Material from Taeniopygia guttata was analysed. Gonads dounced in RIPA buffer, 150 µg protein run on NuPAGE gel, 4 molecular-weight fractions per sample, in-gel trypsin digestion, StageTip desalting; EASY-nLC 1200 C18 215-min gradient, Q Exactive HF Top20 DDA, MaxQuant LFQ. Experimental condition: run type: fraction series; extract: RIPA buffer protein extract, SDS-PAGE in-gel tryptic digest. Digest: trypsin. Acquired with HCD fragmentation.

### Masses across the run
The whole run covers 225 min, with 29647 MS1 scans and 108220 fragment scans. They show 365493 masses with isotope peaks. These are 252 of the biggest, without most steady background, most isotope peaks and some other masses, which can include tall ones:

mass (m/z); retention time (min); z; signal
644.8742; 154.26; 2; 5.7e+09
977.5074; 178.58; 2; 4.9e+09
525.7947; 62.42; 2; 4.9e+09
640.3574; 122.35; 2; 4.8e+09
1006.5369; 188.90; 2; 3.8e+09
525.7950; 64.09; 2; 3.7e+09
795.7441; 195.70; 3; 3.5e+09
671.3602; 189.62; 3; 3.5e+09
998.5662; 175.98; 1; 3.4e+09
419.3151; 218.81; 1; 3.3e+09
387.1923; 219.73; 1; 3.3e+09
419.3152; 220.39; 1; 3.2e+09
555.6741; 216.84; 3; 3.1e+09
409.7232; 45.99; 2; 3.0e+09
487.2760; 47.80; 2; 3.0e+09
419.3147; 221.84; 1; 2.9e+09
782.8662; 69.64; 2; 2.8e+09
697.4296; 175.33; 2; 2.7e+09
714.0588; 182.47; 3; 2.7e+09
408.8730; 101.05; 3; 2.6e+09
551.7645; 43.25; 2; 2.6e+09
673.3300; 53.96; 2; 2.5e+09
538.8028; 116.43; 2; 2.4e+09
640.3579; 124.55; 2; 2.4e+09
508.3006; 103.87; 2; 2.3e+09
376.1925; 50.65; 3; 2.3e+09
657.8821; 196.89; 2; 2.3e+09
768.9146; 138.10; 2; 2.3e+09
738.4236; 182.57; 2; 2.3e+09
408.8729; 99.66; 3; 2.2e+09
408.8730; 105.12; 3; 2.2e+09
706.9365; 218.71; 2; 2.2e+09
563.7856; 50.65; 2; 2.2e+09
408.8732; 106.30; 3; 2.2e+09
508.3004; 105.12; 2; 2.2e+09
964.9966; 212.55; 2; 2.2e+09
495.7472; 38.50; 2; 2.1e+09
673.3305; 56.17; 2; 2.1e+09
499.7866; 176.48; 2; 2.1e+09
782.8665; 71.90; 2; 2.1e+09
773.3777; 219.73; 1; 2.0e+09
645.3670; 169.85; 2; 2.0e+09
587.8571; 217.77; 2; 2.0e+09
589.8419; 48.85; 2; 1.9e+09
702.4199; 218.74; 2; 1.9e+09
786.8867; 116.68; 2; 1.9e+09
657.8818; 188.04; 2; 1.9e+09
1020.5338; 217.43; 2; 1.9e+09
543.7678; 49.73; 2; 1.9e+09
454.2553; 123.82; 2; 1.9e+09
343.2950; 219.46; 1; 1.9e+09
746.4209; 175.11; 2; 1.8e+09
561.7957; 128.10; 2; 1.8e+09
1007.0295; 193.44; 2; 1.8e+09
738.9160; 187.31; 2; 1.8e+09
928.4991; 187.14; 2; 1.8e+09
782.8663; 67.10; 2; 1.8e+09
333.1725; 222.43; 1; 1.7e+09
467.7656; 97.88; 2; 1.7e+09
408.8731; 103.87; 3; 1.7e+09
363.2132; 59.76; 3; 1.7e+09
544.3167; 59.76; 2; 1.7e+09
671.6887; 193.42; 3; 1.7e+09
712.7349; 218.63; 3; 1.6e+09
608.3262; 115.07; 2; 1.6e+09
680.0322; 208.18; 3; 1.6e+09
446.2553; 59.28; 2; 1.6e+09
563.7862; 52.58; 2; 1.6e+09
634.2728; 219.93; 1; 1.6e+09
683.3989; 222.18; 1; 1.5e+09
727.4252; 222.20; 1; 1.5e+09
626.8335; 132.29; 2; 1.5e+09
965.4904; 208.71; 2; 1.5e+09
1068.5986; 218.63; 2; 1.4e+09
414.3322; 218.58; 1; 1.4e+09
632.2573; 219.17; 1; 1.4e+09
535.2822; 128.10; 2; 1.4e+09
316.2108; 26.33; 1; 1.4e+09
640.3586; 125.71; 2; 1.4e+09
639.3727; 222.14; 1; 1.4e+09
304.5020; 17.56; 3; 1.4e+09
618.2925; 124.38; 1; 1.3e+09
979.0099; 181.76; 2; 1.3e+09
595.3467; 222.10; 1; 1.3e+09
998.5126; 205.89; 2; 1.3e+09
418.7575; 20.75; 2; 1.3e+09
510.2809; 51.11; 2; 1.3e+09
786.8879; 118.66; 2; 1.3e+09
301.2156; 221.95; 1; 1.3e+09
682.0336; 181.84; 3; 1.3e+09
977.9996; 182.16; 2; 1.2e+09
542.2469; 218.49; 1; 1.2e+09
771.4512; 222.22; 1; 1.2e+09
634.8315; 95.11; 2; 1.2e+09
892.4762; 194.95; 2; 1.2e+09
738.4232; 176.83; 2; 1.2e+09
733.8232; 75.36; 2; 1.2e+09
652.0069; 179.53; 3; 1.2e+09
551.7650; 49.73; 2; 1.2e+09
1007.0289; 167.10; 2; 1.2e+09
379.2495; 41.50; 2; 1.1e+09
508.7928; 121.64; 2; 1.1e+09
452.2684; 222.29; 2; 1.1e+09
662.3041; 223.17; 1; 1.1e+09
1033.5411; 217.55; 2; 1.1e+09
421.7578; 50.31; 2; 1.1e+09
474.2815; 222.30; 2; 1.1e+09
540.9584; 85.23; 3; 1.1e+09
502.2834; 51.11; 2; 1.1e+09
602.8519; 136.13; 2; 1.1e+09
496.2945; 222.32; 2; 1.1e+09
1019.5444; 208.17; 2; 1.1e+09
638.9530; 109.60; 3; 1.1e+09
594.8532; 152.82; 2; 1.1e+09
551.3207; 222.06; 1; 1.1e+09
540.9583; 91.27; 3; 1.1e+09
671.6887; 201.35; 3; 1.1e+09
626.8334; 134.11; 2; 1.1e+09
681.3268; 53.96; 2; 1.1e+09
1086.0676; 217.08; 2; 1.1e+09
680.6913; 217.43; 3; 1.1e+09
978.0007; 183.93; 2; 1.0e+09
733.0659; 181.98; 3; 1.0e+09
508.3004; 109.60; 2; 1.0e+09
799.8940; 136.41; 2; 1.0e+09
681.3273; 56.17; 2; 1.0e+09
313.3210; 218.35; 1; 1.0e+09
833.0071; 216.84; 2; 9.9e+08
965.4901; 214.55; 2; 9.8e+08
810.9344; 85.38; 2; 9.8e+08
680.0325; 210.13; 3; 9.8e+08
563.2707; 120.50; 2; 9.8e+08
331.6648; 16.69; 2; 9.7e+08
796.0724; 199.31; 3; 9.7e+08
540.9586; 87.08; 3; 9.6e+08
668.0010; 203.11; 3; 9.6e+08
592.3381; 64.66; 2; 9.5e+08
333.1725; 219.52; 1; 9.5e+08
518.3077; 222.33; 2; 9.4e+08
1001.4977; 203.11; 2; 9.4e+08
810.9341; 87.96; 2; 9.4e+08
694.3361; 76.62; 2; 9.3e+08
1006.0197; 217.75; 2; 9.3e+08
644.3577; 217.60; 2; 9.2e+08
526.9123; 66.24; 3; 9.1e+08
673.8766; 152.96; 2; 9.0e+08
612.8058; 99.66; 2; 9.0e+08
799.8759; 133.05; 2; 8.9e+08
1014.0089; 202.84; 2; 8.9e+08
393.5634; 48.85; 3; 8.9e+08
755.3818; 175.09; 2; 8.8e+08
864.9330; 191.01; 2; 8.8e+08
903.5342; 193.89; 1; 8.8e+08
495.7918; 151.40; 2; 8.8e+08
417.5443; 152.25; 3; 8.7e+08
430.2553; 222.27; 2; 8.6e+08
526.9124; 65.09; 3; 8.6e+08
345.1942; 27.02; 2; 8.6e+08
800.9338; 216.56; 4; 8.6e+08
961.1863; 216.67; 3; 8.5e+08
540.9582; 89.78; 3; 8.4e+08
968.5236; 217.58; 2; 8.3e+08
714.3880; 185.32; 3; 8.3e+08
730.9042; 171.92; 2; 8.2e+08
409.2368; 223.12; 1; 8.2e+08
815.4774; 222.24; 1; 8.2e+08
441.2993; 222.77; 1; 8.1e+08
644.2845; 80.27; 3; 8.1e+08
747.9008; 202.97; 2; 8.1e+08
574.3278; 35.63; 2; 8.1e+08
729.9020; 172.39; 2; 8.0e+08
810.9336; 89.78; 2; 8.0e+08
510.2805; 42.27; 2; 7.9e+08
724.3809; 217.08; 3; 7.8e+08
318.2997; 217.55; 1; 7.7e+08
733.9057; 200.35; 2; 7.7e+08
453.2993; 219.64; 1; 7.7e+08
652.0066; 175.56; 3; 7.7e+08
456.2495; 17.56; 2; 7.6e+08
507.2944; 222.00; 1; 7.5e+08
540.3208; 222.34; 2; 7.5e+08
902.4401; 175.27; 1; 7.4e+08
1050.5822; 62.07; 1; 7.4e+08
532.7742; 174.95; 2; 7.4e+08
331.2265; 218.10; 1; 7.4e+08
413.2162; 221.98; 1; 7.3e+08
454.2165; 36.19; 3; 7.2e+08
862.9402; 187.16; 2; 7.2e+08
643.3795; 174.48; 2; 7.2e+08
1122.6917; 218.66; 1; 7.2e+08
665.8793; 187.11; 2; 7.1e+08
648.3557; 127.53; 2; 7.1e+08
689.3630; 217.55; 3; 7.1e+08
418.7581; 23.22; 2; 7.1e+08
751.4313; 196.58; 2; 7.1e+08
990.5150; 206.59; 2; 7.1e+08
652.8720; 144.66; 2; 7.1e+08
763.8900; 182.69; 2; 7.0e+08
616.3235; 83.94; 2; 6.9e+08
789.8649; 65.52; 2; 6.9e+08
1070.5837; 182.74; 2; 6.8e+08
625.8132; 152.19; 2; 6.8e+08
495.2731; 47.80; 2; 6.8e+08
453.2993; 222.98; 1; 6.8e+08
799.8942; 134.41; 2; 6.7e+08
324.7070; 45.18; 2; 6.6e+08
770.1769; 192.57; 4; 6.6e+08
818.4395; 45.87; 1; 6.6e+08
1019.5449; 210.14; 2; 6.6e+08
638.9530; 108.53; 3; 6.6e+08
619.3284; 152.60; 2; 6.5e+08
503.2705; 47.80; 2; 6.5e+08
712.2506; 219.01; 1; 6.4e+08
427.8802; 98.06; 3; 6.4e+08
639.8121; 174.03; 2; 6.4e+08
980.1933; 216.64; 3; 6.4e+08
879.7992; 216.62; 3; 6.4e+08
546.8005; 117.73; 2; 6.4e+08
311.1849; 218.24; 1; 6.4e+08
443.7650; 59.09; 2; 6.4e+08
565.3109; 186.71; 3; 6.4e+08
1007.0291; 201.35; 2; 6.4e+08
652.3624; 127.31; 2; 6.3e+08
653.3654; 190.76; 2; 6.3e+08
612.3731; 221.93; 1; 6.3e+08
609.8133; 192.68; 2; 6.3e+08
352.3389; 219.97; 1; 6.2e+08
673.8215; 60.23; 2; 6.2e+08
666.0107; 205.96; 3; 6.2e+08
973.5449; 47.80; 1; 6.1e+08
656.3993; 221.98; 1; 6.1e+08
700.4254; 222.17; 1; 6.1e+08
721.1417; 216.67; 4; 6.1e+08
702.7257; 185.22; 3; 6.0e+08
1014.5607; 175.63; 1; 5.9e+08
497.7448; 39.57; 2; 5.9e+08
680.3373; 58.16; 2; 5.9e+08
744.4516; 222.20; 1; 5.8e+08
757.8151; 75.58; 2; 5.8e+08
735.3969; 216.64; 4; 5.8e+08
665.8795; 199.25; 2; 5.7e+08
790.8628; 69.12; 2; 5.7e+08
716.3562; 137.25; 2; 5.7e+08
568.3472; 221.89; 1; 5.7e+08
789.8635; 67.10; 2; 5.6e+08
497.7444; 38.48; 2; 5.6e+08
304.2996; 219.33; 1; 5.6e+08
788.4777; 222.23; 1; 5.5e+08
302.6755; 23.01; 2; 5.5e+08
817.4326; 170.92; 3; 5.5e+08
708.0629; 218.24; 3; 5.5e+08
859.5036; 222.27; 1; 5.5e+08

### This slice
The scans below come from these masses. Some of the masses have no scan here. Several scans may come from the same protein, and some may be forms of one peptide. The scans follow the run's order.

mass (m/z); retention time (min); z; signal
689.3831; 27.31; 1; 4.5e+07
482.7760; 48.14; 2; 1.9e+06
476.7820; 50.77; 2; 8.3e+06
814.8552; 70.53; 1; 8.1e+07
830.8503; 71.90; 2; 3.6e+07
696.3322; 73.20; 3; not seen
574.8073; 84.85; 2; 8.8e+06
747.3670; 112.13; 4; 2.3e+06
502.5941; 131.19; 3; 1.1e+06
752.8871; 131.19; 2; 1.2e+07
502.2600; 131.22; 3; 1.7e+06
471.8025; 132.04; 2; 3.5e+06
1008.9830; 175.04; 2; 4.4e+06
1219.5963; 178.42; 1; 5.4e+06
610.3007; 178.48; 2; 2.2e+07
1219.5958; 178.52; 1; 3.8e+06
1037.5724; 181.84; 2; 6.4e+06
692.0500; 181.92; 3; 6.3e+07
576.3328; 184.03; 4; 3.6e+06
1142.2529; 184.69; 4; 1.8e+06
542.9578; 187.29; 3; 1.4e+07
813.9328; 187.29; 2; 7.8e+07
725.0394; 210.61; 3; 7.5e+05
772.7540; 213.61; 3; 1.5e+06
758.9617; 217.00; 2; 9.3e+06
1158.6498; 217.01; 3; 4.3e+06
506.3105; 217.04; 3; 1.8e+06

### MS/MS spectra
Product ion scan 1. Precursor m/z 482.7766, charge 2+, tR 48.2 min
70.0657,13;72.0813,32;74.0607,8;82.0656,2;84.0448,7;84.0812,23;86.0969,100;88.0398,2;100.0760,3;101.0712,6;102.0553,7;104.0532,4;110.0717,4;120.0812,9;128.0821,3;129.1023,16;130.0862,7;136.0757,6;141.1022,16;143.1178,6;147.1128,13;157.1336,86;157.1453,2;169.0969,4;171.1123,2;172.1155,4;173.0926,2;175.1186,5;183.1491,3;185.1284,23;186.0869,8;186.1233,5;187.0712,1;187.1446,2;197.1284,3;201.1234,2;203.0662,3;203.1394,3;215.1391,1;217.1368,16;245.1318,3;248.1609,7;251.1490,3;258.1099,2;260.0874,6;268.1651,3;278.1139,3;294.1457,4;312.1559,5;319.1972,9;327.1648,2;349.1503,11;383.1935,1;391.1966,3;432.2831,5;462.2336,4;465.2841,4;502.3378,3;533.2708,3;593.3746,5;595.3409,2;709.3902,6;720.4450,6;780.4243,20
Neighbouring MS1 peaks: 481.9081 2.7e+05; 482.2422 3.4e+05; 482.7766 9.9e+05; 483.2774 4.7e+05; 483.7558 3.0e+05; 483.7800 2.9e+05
Assignments:
147.1128 → y1 +K
248.1609 → y2 +T
319.1972 → y3 +A
432.2831 → y4 +I
595.3409 → y5 +Y
709.3902 → y6 +N
780.4243 → y7 +A
185.1284 → b2 +AI
533.2708 → b5 +ANY
129.1023 → y1-H2O
130.0862 → y1-NH3
157.1336 → a2
173.0926 → AT internal
186.0869 → AN internal
278.1139 → NY internal
349.1503 → ANY internal
391.1966 → NYI internal
462.2336 → IANY internal
74.0607 → imm T
84.0812 → imm K-NH3
86.0969 → imm L/I
136.0757 → imm Y
Peptide call: AIANYIATK, 99%
Source protein: glutathione transferase (LOC100219265, H0ZRL9)

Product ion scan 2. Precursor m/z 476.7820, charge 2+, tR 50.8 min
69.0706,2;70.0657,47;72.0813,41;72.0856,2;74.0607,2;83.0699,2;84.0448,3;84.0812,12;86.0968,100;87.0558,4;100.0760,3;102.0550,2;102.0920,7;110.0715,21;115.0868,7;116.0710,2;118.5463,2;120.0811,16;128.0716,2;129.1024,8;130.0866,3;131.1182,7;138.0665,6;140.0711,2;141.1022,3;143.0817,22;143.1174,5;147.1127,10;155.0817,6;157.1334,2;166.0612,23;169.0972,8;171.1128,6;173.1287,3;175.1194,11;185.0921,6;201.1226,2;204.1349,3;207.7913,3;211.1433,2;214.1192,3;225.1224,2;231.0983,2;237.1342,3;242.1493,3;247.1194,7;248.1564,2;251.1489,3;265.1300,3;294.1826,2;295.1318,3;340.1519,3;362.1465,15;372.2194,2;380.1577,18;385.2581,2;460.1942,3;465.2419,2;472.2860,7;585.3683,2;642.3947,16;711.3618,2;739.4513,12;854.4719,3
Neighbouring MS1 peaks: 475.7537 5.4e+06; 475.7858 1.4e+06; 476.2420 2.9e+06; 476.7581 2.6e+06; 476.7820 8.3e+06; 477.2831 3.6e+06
Assignments:
175.1194 → y1 +R
385.2581 → y3 +PL
472.2860 → y4 +S
585.3683 → y5 +L
642.3947 → y6 +G
739.4513 → y7 +P
143.0817 → b2 +AA
214.1192 → b3 +A
115.0868 → a2
141.1022 → AP-CO internal
143.1174 → GL-CO internal
155.0817 → PG internal
169.0972 → AP internal
171.1128 → GL internal
173.1287 → LS-CO internal
185.0921 → SP internal
201.1226 → LS internal
211.1433 → PL internal
70.0657 → imm P
86.0968 → imm L/I
Peptide call: AAAPGLSPLR, 99%
Source protein: CDGSH iron sulfur domain 3 (CISD3, A0A674HJ40)

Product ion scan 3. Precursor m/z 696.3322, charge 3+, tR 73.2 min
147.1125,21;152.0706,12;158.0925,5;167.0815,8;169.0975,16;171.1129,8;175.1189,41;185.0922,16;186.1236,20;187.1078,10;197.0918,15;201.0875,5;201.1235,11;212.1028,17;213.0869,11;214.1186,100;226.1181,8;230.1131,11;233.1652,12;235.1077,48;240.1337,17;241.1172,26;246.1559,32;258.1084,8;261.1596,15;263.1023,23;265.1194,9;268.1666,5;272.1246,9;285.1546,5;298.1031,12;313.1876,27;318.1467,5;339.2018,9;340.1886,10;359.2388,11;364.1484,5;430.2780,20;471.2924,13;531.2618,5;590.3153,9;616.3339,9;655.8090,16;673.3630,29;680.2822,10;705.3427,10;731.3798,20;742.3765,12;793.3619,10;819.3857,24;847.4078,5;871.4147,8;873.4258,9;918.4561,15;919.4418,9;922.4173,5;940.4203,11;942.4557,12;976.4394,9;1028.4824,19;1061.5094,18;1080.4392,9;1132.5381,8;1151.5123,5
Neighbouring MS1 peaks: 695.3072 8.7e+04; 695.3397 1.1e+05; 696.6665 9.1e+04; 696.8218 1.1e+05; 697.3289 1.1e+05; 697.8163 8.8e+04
Assignments:
147.1125 → y1 +K
590.3153 → y6
705.3427 → y7 +D
819.3857 → y8 +N
918.4561 → y9 +V
940.4203 → b9
201.1235 → y2-NH3
680.2822 → b7-H2O
793.3619 → b8-H2O
922.4173 → b9-H2O
1151.5123 → b11-H2O
Peptide call: EMASHAALETQVNDATEAAK, 90%
Source protein: Endoplasmic reticulum transmembrane protein (H0YY43)

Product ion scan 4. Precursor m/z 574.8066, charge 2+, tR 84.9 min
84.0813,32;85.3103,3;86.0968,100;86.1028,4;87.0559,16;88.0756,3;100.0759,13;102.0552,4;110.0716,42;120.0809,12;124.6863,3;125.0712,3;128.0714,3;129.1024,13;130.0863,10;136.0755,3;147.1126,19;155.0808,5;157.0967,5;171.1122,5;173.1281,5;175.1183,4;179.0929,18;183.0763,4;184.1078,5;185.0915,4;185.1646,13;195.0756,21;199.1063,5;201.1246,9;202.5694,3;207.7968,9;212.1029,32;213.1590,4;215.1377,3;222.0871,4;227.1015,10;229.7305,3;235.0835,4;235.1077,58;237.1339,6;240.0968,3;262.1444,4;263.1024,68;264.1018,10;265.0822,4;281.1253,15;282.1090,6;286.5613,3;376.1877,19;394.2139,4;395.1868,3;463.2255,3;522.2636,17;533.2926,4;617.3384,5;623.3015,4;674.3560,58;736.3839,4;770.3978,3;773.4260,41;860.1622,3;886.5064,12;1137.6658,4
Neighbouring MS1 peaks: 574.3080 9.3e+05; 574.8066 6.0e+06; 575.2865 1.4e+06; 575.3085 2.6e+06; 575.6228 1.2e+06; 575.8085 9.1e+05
Assignments:
175.1183 → y1 +R
617.3384 → y5
674.3560 → y6 +G
773.4260 → y7 +V
886.5064 → y8 +L
263.1024 → b2 +DF
376.1877 → b3 +L
235.1077 → a2
129.1024 → VG-CO internal
157.0967 → VG internal
173.1281 → LS-CO internal
185.1646 → LV-CO internal
201.1246 → LS internal
213.1590 → LV internal
86.0968 → imm L/I
87.0559 → imm N
120.0809 → imm F
Peptide call: DFLVGNQLSR, 75% / another sequence or form, 25%
Source protein: glutathione transferase (LOC100219265, H0ZRL9), if the peptide is right

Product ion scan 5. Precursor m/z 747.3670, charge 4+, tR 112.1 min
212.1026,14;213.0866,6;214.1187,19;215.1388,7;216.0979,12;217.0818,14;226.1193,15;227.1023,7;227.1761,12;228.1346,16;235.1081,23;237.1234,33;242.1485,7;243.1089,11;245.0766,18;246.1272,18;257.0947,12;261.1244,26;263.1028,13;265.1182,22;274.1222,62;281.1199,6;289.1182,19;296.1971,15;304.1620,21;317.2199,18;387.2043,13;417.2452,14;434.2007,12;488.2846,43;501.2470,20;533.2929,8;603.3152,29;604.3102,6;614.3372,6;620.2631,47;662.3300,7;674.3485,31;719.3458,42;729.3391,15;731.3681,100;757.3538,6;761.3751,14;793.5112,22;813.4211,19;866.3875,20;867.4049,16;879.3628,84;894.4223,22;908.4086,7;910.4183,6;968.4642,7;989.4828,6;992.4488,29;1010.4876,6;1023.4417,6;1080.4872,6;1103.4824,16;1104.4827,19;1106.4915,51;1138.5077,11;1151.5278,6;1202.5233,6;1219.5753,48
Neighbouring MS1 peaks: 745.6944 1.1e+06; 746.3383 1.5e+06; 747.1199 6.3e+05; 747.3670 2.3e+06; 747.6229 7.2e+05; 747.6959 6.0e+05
Assignments:
533.2929 → y5
662.3300 → y6 +E
719.3458 → y7 +G
866.3875 → y8 +M[+15.9949]
1080.4872 → y10 +DV
1151.5278 → y11 +A
793.5112 → b8
1010.4876 → b20++
Peptide call: RKPGAGIIPEPSN[+0.9840]GLESEADVM[+15.9949]GESGELK via the M+2 peak, 90%
Source protein: Peptidyl-tRNA hydrolase 2, mitochondrial (PTRH2, H0ZB77)

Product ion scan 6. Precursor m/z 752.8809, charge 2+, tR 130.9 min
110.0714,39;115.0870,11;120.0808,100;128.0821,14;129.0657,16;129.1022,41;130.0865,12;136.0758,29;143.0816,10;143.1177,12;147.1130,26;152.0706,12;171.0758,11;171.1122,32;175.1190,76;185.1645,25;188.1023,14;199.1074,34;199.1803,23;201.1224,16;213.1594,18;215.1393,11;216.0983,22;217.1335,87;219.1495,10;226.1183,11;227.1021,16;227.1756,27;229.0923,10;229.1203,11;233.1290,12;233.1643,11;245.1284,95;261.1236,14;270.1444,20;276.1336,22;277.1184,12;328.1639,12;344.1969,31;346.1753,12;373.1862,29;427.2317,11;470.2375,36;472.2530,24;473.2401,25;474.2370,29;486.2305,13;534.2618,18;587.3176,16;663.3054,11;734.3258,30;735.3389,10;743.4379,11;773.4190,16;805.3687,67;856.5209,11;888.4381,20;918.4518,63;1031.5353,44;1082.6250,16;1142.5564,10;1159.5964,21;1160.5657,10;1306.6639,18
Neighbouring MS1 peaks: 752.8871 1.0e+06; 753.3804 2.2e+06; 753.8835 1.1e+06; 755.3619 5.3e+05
Assignments:
175.1190 → y1 +R
734.3258 → y6
805.3687 → y7 +A
918.4518 → y8 +I
1031.5353 → y9 +L
1159.5964 → y10 +Q
1306.6639 → y11 +F
199.1074 → b2 +TP
346.1753 → b3 +F
474.2370 → b4 +Q
587.3176 → b5 +L
1142.5564 → y10-NH3
328.1639 → b3-H2O
171.1122 → a2
373.1862 → PFQ internal
120.0808 → imm F
Peptide call: TPFQLIAAEETER, 90%
Source protein: Maturin (EAF1, A0A674GDY4)

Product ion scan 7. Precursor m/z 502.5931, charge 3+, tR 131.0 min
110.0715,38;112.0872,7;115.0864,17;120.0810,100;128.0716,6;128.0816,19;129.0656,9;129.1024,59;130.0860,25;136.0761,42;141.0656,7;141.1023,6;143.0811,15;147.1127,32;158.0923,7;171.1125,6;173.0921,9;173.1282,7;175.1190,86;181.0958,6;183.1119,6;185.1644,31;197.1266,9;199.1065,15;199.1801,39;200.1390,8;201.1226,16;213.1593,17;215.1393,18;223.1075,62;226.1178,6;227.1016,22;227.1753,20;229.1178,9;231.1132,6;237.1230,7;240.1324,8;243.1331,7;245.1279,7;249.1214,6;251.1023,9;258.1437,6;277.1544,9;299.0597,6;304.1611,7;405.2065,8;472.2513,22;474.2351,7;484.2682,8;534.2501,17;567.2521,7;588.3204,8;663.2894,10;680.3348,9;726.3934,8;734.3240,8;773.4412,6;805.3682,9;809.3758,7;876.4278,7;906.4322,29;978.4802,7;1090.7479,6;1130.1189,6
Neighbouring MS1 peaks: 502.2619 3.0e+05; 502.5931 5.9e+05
Assignments:
175.1190 → y1 +R
304.1611 → y2 +E
405.2065 → y3 +T
534.2501 → y4 +E
663.2894 → y5 +E
734.3240 → y6 +A
805.3682 → y7 +A
199.1065 → b2 +TP
474.2351 → b4 +FQ
158.0923 → y1-NH3
181.0958 → b2-H2O
171.1125 → a2
112.0872 → imm R-NH3
120.0810 → imm F
Peptide call: TPFQLIAAEETER via the M+1 peak, 99%
Source protein: Maturin (EAF1, A0A674GDY4)

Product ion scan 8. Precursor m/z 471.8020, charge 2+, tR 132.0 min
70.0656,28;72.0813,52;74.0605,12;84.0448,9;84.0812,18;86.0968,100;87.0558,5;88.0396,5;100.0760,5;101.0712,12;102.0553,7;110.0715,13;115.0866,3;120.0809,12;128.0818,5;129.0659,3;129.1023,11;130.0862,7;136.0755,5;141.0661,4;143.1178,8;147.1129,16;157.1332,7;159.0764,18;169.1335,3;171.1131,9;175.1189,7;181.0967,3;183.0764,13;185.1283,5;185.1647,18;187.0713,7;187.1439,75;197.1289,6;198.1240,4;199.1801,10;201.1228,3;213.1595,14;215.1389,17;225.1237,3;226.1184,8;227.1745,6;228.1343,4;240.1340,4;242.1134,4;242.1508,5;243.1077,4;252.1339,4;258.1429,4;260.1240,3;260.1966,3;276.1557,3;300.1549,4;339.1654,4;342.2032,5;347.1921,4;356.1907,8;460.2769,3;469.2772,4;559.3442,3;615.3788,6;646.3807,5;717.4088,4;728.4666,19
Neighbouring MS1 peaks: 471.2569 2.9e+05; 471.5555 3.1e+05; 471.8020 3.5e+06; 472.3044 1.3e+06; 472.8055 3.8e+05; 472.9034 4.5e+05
Assignments:
147.1129 → y1 +K
260.1966 → y2 +L
615.3788 → y5 +NQL
728.4666 → y6 +L
215.1389 → b2 +TL
129.1023 → y1-H2O
130.0862 → y1-NH3
197.1289 → b2-H2O
74.0605 → a1
187.1439 → a2
356.1907 → LNQ internal
469.2772 → LLNQ internal
84.0448 → imm Q-NH3
84.0812 → imm K-NH3
86.0968 → imm L/I
87.0558 → imm N
101.0712 → imm Q
Peptide call: TLLNQLLK, 95%
Source protein: Large ribosomal subunit protein bL17m (B5FYN6)

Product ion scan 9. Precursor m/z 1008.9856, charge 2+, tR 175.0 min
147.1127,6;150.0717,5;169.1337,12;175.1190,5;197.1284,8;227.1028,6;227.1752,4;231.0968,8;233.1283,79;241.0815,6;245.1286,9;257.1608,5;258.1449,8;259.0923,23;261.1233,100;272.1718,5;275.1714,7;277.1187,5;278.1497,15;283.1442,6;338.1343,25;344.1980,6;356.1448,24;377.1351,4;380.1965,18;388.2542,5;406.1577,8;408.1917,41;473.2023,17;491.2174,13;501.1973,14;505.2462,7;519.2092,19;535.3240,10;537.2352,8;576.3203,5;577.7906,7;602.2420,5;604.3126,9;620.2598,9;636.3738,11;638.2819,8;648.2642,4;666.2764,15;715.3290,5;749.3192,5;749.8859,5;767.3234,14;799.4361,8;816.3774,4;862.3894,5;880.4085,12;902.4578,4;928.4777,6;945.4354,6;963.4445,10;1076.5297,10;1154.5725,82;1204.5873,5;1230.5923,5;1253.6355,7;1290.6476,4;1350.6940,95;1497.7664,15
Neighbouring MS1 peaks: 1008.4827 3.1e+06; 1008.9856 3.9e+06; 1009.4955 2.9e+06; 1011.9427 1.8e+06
Assignments:
147.1127 → y1 +K
275.1714 → y2 +Q
388.2542 → y3 +I
535.3240 → y4 +F
636.3738 → y5 +T
799.4361 → y6 +Y
928.4777 → y7 +E
1154.5725 → y9 +PE
577.7906 → y9++
1253.6355 → y10 +V
1350.6940 → y11 +P
1497.7664 → y12 +F
259.0923 → b2 +EE
356.1448 → b3 +P
519.2092 → b4 +Y
666.2764 → b5 +F
257.1608 → y2-H2O
258.1449 → y2-NH3
241.0815 → b2-H2O
338.1343 → b3-H2O
501.1973 → b4-H2O
648.2642 → b5-H2O
231.0968 → a2
491.2174 → a4
638.2819 → a5
169.1337 → PV-CO internal
197.1284 → PV internal
227.1028 → EP internal
233.1283 → PY-CO internal
245.1286 → FP internal
261.1233 → PY internal
344.1980 → FPV internal
408.1917 → PYF internal
505.2462 → PYFP internal
537.2352 → EPYF internal
604.3126 → PYFPV internal
620.2598 → PEEYT internal
715.3290 → PVPEEY internal
767.3234 → PEEYTF internal
Peptide call: EEPYFPVPEEYTFIQK via the M+1 peak, 99%
Source protein: Heterogeneous nuclear ribonucleoprotein U (HNRNPU, H0ZDE9)

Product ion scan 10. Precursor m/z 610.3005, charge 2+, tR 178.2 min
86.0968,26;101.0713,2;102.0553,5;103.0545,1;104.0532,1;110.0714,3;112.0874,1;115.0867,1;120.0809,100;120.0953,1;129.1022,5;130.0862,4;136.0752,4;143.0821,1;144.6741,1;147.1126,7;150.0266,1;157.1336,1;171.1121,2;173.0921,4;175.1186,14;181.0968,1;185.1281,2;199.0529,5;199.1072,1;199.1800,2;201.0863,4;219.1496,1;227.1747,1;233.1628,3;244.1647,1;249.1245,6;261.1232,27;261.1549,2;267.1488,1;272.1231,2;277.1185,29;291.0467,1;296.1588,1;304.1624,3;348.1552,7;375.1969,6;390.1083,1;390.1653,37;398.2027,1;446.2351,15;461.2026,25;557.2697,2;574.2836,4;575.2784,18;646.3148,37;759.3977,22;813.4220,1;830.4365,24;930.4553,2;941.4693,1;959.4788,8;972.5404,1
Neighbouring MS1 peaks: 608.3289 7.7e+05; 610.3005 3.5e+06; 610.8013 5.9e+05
Assignments:
175.1186 → y1 +R
304.1624 → y2 +E
375.1969 → y3 +A
446.2351 → y4 +A
575.2784 → y5 +E
646.3148 → y6 +A
759.3977 → y7 +L
830.4365 → y8 +A
959.4788 → y9 +E
261.1232 → b2 +[+42.0106]-AF
390.1653 → b3 +E
461.2026 → b4 +A
574.2836 → b5 +L
557.2697 → y5-H2O
941.4693 → y9-H2O
115.0867 → AA-CO internal
143.0821 → AA internal
157.1336 → AL-CO internal
173.0921 → EA-CO internal
185.1281 → AL internal
201.0863 → EA internal
249.1245 → FE-CO internal
272.1231 → AEA internal
277.1185 → FE internal
348.1552 → FEA internal
86.0968 → imm L/I
102.0553 → imm E
112.0874 → imm R-NH3
120.0809 → imm F
Peptide call: [+42.0106]-AFEALAEAAER, 99%
Source protein: Maturin (EAF1, A0A674GDY4)

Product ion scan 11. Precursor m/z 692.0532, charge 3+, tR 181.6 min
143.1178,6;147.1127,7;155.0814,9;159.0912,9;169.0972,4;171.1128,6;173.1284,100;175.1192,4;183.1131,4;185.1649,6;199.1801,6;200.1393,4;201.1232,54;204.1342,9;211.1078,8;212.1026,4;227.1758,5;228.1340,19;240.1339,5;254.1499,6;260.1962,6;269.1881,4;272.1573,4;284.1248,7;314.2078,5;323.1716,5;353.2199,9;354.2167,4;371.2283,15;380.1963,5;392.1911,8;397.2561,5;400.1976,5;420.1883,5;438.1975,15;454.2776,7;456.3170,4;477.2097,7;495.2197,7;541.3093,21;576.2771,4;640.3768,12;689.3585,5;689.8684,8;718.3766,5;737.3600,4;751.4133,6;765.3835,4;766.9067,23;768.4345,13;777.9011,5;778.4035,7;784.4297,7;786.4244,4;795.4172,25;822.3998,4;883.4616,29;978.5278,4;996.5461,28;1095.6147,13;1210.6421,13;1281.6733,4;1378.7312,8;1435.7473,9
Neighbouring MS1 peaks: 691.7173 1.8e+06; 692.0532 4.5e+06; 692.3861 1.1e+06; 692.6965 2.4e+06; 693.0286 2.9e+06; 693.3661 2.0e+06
Assignments:
147.1127 → y1 +K
260.1962 → y2 +L
397.2561 → y3 +H
454.2776 → y4 +G
541.3093 → y5 +S
640.3768 → y6 +V
768.4345 → y7 +Q
883.4616 → y8 +D
996.5461 → y9 +I
1095.6147 → y10 +V
1210.6421 → y11 +D
1281.6733 → y12 +A
1378.7312 → y13 +P
689.8684 → y13++
1435.7473 → y14 +G
718.3766 → y14++
766.9067 → y15++ +P
795.4172 → y16++ +G
201.1232 → b2 +TV
314.2078 → b3 +L
371.2283 → b4 +G
978.5278 → b11
751.4133 → y7-NH3
183.1131 → b2-H2O
353.2199 → b4-H2O
173.1284 → a2
143.1178 → LG-CO internal
155.0814 → GP internal
169.0972 → PA internal
171.1128 → LG internal
200.1393 → QV-CO internal
212.1026 → GPG internal
228.1340 → QV internal
284.1248 → PAD internal
323.1716 → PGPA internal
438.1975 → PGPAD internal
Peptide call: TVLGIGPGPADVIDQVSGHLK via the M+1 peak, 99%
Source protein: Peptidyl-tRNA hydrolase 2, mitochondrial (PTRH2, H0ZB77)

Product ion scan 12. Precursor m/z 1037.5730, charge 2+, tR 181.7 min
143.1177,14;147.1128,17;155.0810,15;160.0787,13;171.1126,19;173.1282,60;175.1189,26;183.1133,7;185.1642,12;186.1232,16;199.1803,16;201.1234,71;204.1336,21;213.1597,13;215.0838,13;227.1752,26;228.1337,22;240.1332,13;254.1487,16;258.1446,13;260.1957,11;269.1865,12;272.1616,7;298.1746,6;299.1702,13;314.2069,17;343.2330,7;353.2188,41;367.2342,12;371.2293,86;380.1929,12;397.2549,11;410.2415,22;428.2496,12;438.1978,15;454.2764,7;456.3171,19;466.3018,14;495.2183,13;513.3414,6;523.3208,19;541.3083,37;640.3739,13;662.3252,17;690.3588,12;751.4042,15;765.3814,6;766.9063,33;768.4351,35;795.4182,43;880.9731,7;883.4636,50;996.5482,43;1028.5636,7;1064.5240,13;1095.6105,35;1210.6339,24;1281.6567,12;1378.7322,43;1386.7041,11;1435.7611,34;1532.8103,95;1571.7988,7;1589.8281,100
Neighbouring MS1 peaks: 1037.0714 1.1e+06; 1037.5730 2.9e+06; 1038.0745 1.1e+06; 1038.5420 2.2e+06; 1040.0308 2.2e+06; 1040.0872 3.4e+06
Assignments:
147.1128 → y1 +K
260.1957 → y2 +L
397.2549 → y3 +H
454.2764 → y4 +G
541.3083 → y5 +S
640.3739 → y6 +V
768.4351 → y7 +Q
883.4636 → y8 +D
996.5482 → y9 +I
1095.6105 → y10 +V
1210.6339 → y11 +D
1378.7322 → y13 +PA
1435.7611 → y14 +G
766.9063 → y15++ +P
1589.8281 → y16 +G
795.4182 → y16++
201.1234 → b2 +TV
314.2069 → b3 +L
371.2293 → b4 +G
751.4042 → y7-NH3
1571.7988 → y16-H2O
183.1133 → b2-H2O
353.2188 → b4-H2O
466.3018 → b5-H2O
523.3208 → b6-H2O
173.1282 → a2
343.2330 → a4
1028.5636 → prec-NH3++
143.1177 → LG-CO internal
155.0810 → GP internal
171.1126 → LG internal
185.1642 → VL-CO internal
213.1597 → VL internal
228.1337 → QV internal
438.1978 → PGPAD internal
Peptide call: TVLGIGPGPADVIDQVSGHLK via the M+1 peak, 99%
Source protein: Peptidyl-tRNA hydrolase 2, mitochondrial (PTRH2, H0ZB77)

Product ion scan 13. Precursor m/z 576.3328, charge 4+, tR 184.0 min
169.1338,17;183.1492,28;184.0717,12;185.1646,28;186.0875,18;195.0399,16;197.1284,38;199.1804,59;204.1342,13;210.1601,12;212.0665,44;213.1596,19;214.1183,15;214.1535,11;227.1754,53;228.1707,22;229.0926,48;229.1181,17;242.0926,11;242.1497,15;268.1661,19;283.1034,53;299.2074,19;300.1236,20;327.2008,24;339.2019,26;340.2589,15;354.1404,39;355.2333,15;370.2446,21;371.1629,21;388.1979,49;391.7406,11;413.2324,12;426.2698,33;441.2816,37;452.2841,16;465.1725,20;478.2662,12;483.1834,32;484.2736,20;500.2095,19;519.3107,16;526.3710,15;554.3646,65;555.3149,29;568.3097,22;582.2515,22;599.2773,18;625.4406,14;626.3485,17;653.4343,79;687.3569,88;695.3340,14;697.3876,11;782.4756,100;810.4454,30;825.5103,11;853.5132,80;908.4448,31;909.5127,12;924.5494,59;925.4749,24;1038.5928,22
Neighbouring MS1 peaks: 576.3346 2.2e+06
Assignments: nothing assigned
Peptide call: not identified

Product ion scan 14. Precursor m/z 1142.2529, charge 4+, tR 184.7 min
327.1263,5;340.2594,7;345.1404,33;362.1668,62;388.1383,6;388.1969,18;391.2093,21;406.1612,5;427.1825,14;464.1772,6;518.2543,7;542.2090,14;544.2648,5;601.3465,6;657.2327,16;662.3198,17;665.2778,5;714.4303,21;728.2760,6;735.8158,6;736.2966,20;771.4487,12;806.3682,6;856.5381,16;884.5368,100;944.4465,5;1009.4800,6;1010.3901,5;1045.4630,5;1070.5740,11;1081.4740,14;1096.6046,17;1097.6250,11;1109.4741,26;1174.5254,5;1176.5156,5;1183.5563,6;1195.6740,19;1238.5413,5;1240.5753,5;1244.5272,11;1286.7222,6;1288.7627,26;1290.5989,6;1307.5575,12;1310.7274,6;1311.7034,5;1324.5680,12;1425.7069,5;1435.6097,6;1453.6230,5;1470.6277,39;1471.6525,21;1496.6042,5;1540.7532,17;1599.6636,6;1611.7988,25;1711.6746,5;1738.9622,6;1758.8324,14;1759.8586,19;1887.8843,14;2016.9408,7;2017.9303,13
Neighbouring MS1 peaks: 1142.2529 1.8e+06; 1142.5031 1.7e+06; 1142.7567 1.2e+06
Assignments:
362.1668 → y3 +SQQ
518.2543 → y5 +GV
1244.5272 → y11
1470.6277 → y13 +PE
735.8158 → y13++
1599.6636 → y14 +E
391.2093 → b3 +SFR
601.3465 → b5 +PL
714.4303 → b6 +L
771.4487 → b7 +G
884.5368 → b8 +L
1096.6046 → b10 +PD
1195.6740 → b11 +V
1310.7274 → b12 +D
1540.7532 → b14 +DD
1611.7988 → b15 +A
1887.8843 → b17 +FE
944.4465 → b17++
2016.9408 → b18 +E
1240.5753 → b22++
345.1404 → y3-NH3
1453.6230 → y13-NH3
1711.6746 → y15-NH3
1174.5254 → b21-NH3++
856.5381 → a8
406.1612 → FEE internal
427.1825 → PDVD internal
464.1772 → YNAD internal
542.2090 → PDVDD internal
657.2327 → PDVDDD internal
2017.9303 → b18 isotope
Peptide call: SFRPLLGLPDVDDDAFEEYNADVEEEEPEADHQQM[+15.9949]GVSQQ via the M+1 peak, 70% / SFRPLLGLPDVDDDAFEEYN[+0.9840]ADVEEEEPEADHQQM[+15.9949]GVSQQ, 15% / another sequence or form, 15%
Source protein: Maturin (EAF1, A0A674GDY4)

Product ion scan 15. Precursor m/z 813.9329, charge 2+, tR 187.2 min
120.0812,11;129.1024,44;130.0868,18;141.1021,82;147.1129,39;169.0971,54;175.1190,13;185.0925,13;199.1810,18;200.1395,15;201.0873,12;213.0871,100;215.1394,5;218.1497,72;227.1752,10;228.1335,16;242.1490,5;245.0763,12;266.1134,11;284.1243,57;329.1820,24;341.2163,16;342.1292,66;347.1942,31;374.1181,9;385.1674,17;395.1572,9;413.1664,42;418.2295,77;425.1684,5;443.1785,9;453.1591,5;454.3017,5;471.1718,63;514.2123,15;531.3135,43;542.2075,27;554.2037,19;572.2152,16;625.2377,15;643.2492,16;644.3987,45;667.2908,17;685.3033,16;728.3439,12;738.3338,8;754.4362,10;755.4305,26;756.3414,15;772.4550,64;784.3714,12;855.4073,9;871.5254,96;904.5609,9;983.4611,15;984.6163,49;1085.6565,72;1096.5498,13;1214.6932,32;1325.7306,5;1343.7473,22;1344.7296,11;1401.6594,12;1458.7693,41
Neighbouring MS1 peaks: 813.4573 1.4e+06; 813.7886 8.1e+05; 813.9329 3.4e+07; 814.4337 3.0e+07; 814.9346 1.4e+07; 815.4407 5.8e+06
Assignments:
147.1129 → y1 +K
218.1497 → y2 +A
347.1942 → y3 +E
418.2295 → y4 +A
531.3135 → y5 +L
644.3987 → y6 +L
772.4550 → y7 +Q
871.5254 → y8 +V
984.6163 → y9 +L
1085.6565 → y10 +T
1214.6932 → y11 +E
1343.7473 → y12 +E
1458.7693 → y13 +D
169.0971 → b2 +AP
284.1243 → b3 +D
413.1664 → b4 +E
542.2075 → b5 +E
756.3414 → b7 +TL
855.4073 → b8 +V
983.4611 → b9 +Q
1096.5498 → b10 +L
129.1024 → y1-H2O
130.0868 → y1-NH3
200.1395 → y2-H2O
329.1820 → y3-H2O
755.4305 → y7-NH3
1325.7306 → y12-H2O
266.1134 → b3-H2O
395.1572 → b4-H2O
738.3338 → b7-H2O
141.1021 → a2
514.2123 → a5
728.3439 → a7
185.0925 → PD-CO internal
199.1810 → LL-CO internal
201.0873 → AE internal
213.0871 → PD internal
215.1394 → TL internal
227.1752 → LL internal
228.1335 → VQ internal
242.1490 → QL internal
245.0763 → DE internal
341.2163 → LVQ internal
342.1292 → PDE internal
374.1181 → DEE internal
454.3017 → LVQL internal
471.1718 → PDEE internal
685.3033 → PDEETL internal
Peptide call: APDEETLVQLLAEAK, 99%
Source protein: Peptidyl-tRNA hydrolase 2, mitochondrial (PTRH2, H0ZB77)

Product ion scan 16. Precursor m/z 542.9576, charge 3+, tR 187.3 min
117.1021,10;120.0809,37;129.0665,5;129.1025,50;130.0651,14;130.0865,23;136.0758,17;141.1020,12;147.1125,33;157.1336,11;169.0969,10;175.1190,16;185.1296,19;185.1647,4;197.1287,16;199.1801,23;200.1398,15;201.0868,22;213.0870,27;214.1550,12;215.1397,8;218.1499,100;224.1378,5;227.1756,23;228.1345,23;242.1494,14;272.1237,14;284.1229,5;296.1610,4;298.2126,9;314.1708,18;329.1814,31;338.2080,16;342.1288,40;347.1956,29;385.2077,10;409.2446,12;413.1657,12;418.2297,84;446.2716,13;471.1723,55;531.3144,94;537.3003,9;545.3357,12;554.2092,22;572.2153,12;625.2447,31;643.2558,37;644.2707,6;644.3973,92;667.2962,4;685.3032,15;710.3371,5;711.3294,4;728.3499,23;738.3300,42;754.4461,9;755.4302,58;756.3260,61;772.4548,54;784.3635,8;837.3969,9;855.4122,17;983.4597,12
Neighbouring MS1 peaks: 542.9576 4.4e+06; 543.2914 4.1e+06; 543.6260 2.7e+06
The same neutral mass as scan 15, at another charge and at about the same time. Recurring here: that scan's b9, y1, y2, y3, y4, y5, y6 and y7.
Assignments:
147.1125 → y1 +K
218.1499 → y2 +A
347.1956 → y3 +E
418.2297 → y4 +A
531.3144 → y5 +L
644.3973 → y6 +L
772.4548 → y7 +Q
169.0969 → b2 +AP
284.1229 → b3 +D
413.1657 → b4 +E
643.2558 → b6 +ET
855.4122 → b8 +LV
983.4597 → b9 +Q
129.1025 → y1-H2O
130.0865 → y1-NH3
200.1398 → y2-H2O
329.1814 → y3-H2O
754.4461 → y7-H2O
755.4302 → y7-NH3
625.2447 → b6-H2O
738.3300 → b7-H2O
837.3969 → b8-H2O
141.1020 → a2
157.1336 → LA-CO internal
185.1296 → LA internal
197.1287 → TL-H2O internal
199.1801 → LL-CO internal
201.0868 → AE internal
213.0870 → PD internal
214.1550 → QL-CO internal
215.1397 → TL internal
227.1756 → LL internal
228.1345 → VQ internal
242.1494 → QL internal
272.1237 → AEA internal
296.1610 → LAE-H2O internal
298.2126 → LLA internal
314.1708 → LAE internal
342.1288 → PDE internal
385.2077 → LAEA internal
471.1723 → PDEE internal
572.2153 → PDEET internal
685.3032 → PDEETL internal
Peptide call: APDEETLVQLLAEAK, 99%
Source protein: Peptidyl-tRNA hydrolase 2, mitochondrial (PTRH2, H0ZB77)

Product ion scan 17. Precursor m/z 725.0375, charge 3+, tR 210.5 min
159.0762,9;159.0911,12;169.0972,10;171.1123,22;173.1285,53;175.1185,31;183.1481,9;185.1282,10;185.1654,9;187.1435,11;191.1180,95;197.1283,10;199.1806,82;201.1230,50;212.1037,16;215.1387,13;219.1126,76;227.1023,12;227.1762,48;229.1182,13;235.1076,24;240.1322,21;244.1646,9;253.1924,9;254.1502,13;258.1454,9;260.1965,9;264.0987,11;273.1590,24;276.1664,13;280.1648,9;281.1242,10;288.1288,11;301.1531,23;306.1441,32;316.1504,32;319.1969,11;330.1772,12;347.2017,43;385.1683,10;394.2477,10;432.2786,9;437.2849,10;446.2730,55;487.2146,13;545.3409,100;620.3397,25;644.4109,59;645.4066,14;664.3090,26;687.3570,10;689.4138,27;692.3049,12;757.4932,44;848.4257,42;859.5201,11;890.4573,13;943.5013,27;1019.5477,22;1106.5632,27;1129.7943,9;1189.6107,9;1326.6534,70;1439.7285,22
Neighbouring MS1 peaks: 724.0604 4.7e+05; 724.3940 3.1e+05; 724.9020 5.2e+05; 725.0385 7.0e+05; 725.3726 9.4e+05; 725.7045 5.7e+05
Assignments:
260.1965 → y2 +LK
187.1435 → y3++ +L
620.3397 → y5 +SC[+57.0215]
943.5013 → y8 +SHV
1106.5632 → y9 +Y
1326.6534 → y11 +GY
1439.7285 → y12 +I
219.1126 → b2 +FA
306.1441 → b3 +S
191.1180 → a2
316.1504 → LSD internal
Peptide call: FASLSDLIGYYSHVSC[+57.0215]LLK, 99%
Source protein: Ras GTPase-activating protein 1 (RASA1, H0YSF7)

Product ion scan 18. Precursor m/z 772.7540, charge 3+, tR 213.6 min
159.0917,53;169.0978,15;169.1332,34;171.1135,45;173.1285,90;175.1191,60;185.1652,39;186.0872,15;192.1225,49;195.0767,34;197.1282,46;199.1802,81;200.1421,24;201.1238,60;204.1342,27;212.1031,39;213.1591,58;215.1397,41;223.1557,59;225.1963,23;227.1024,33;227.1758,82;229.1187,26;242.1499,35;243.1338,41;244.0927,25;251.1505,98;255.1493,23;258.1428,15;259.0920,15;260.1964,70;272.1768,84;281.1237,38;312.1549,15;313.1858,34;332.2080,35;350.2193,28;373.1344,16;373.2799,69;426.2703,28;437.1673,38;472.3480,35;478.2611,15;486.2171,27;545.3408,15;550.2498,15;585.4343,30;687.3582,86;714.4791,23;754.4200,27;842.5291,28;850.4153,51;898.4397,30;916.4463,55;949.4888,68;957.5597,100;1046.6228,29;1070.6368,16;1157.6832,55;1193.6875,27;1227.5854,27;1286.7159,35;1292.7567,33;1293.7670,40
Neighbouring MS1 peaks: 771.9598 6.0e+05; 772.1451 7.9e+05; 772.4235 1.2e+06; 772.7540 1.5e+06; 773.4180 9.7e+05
Assignments:
260.1964 → y2 +LK
373.2799 → y3 +I
472.3480 → y4 +V
585.4343 → y5 +L
714.4791 → y6 +E
842.5291 → y7 +Q
957.5597 → y8 +D
1070.6368 → y9 +I
1157.6832 → y10 +S
1286.7159 → y11 +E
916.4463 → b8
898.4397 → b8-H2O
1227.5854 → b11-H2O
272.1768 → a2
373.1344 → DQE internal
486.2171 → IDQE internal
159.0917 → imm W
Peptide call: WIGTSLEEIESIDQELVILK via the M+1 peak, 99%
Source protein: Immunoglobulin binding protein 1 (IGBP1, H0YWS8)

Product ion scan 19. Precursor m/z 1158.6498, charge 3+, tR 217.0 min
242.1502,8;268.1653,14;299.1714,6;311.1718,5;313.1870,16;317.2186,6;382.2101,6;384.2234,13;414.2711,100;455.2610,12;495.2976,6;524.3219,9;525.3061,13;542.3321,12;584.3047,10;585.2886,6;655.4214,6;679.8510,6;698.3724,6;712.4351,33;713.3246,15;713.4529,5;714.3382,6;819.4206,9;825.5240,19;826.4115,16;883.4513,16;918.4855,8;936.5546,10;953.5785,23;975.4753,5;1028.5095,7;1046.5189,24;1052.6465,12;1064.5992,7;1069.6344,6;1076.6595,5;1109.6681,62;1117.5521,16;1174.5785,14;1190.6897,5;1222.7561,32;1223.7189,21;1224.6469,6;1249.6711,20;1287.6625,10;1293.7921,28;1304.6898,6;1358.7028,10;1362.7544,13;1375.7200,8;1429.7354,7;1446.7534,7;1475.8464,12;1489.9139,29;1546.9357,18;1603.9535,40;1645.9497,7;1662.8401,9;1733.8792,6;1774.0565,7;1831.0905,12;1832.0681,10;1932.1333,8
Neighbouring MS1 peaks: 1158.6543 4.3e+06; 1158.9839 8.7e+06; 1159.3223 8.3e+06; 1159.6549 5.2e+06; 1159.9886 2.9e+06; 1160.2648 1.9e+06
Assignments:
317.2186 → y3 +GLK
414.2711 → y4 +P
542.3321 → y5 +Q
655.4214 → y6 +L
712.4351 → y7 +G
825.5240 → y8 +L
953.5785 → y9 +Q
1052.6465 → y10 +V
1109.6681 → y11 +G
1222.7561 → y12 +L
1293.7921 → y13 +A
1489.9139 → y15 +PV
1546.9357 → y16 +G
1603.9535 → y17 +G
1774.0565 → y19 +GL
1831.0905 → y20 +G
1932.1333 → y21 +T
313.1870 → b3 +ALQ
384.2234 → b4 +A
455.2610 → b5 +A
584.3047 → b6 +E
883.4513 → b9 +ELG
1046.5189 → b10 +Y
1117.5521 → b11 +A
1174.5785 → b12 +G
1287.6625 → b13 +L
1358.7028 → b14 +A
1429.7354 → b15 +A
525.3061 → y5-NH3
936.5546 → y9-NH3
1028.5095 → b10-H2O
242.1502 → LQ internal
268.1653 → PVA internal
299.1714 → QLG internal
311.1718 → GGPV internal
Peptide call: ALQAAEELGYAGLAALTGGLGGPVALGVQLGLQPGLK, 99%
Source protein: Apolipoprotein F (APOF, A0A674H0Q3)

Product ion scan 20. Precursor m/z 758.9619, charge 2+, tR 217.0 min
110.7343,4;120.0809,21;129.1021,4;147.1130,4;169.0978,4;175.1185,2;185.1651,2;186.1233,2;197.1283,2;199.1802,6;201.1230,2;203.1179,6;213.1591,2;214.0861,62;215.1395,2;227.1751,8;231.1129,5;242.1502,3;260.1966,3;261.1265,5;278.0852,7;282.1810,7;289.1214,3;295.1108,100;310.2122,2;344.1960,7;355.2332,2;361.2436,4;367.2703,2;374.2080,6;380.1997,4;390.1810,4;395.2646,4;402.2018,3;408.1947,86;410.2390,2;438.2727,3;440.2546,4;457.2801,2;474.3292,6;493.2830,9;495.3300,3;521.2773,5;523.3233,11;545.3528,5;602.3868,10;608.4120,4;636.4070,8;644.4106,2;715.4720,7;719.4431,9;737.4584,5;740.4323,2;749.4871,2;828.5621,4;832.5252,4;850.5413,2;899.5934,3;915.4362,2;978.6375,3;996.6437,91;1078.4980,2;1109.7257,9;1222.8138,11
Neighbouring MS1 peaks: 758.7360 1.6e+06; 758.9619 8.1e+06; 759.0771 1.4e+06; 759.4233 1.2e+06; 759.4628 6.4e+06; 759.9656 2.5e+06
Assignments:
147.1130 → y1 +K
260.1966 → y2 +L
361.2436 → y3 +T
474.3292 → y4 +L
602.3868 → y6 +GA
715.4720 → y7 +L
828.5621 → y8 +L
899.5934 → y9 +A
996.6437 → y10 +P
1109.7257 → y11 +L
1222.8138 → y12 +L
295.1108 → b2 +FM[+15.9949]
408.1947 → b3 +L
521.2773 → b4 +L
129.1021 → y1-H2O
978.6375 → y10-H2O
231.1129 → b2-CH4SO
344.1960 → b3-CH4SO
390.1810 → b3-H2O
457.2801 → b4-CH4SO
380.1997 → a3
493.2830 → a4
169.0978 → PA internal
197.1283 → LT-H2O internal
199.1802 → LL-CO internal
215.1395 → LT internal
227.1751 → LL internal
242.1502 → LGA internal
261.1265 → M[+15.9949]L internal
282.1810 → LPA internal
355.2332 → ALLG internal
374.2080 → M[+15.9949]LL internal
395.2646 → LLPA internal
523.3233 → PALLGA internal
120.0809 → imm F
Peptide call: FM[+15.9949]LLPALLGALTLK, 99%
Source protein: Immunoglobulin binding protein 1 (IGBP1, H0YWS8)

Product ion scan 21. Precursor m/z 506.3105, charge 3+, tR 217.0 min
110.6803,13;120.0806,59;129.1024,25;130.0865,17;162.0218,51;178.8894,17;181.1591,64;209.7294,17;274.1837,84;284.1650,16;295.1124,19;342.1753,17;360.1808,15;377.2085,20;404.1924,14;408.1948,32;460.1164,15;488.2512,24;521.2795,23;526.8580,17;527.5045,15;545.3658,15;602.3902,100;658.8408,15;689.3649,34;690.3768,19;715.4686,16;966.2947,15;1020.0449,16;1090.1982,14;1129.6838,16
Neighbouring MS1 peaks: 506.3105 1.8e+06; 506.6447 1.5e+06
The same neutral mass as scan 20, at another charge and at about the same time. Recurring here: scan 20's b2, b3, b4, y6 and y7.
Assignments:
545.3658 → y5
602.3902 → y6 +G
715.4686 → y7 +L
295.1124 → b2 +FM[+15.9949]
408.1948 → b3 +L
521.2795 → b4 +L
689.3649 → b6 +PA
129.1024 → y1-H2O
130.0865 → y1-NH3
120.0806 → imm F
Peptide call: FM[+15.9949]LLPALLGALTLK, 99%
Source protein: Immunoglobulin binding protein 1 (IGBP1, H0YWS8)

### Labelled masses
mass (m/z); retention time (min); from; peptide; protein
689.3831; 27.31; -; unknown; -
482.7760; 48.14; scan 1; AIANYIATK; glutathione transferase (H0ZRL9)
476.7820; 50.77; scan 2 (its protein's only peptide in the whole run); AAAPGLSPLR; CISD3 (rests on one peptide)
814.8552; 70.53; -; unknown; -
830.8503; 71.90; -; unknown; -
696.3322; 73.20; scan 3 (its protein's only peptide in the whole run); EMASHAALETQVNDATEAAK; Endoplasmic reticulum transmembrane protein (H0YY43) (rests on one peptide)
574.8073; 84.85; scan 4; DFLVGNQLSR (uncertain); glutathione transferase (H0ZRL9), if the peptide is right
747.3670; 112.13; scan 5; RKPGAGIIPEPSN[+0.9840]GLESEADVM[+15.9949]GESGELK via the M+2 peak; PTRH2
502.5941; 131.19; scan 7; TPFQLIAAEETER via the M+1 peak; EAF1
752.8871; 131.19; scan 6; TPFQLIAAEETER; EAF1
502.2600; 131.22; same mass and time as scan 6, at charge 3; TPFQLIAAEETER; EAF1
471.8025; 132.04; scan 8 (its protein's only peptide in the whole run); TLLNQLLK; Large ribosomal subunit protein bL17m (B5FYN6) (rests on one peptide)
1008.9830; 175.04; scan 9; EEPYFPVPEEYTFIQK via the M+1 peak; HNRNPU
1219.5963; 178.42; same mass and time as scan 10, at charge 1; [+42.0106]-AFEALAEAAER; EAF1
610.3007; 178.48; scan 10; [+42.0106]-AFEALAEAAER; EAF1
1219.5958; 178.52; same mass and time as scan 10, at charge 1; [+42.0106]-AFEALAEAAER; EAF1
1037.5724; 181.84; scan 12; TVLGIGPGPADVIDQVSGHLK via the M+1 peak; PTRH2
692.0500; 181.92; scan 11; TVLGIGPGPADVIDQVSGHLK via the M+1 peak; PTRH2
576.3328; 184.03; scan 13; unknown; -
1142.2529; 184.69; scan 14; SFRPLLGLPDVDDDAFEEYNADVEEEEPEADHQQM[+15.9949]GVSQQ via the M+1 peak (uncertain); EAF1
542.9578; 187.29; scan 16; APDEETLVQLLAEAK; PTRH2
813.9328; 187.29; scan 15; APDEETLVQLLAEAK; PTRH2
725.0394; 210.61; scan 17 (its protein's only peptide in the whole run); FASLSDLIGYYSHVSC[+57.0215]LLK; RASA1 (rests on one peptide)
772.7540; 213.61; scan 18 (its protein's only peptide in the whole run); WIGTSLEEIESIDQELVILK via the M+1 peak; IGBP1 (rests on one peptide)
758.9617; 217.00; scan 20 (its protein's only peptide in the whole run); FM[+15.9949]LLPALLGALTLK; IGBP1 (rests on one peptide)
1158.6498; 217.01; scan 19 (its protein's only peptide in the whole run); ALQAAEELGYAGLAALTGGLGGPVALGVQLGLQPGLK; APOF (rests on one peptide)
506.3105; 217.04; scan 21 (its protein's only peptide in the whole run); FM[+15.9949]LLPALLGALTLK; IGBP1 (rests on one peptide)

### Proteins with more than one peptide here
- Scans 5, 11, 12, 15 and 16: 3 peptides of Peptidyl-tRNA hydrolase 2, mitochondrial (PTRH2, H0ZB77). These scans cover residues 32-60, 114-128 and 151-171 of its 173 residues.
- Scans 6, 7, 10 and 14: 3 peptides of Maturin (EAF1, A0A674GDY4). These scans cover residues 157-167, 172-184 and 247-286 of its 286 residues.
- Scans 18, 20 and 21: 2 peptides of Immunoglobulin binding protein 1 (IGBP1, H0YWS8). These scans cover residues 79-92 and 203-222 of its 341 residues.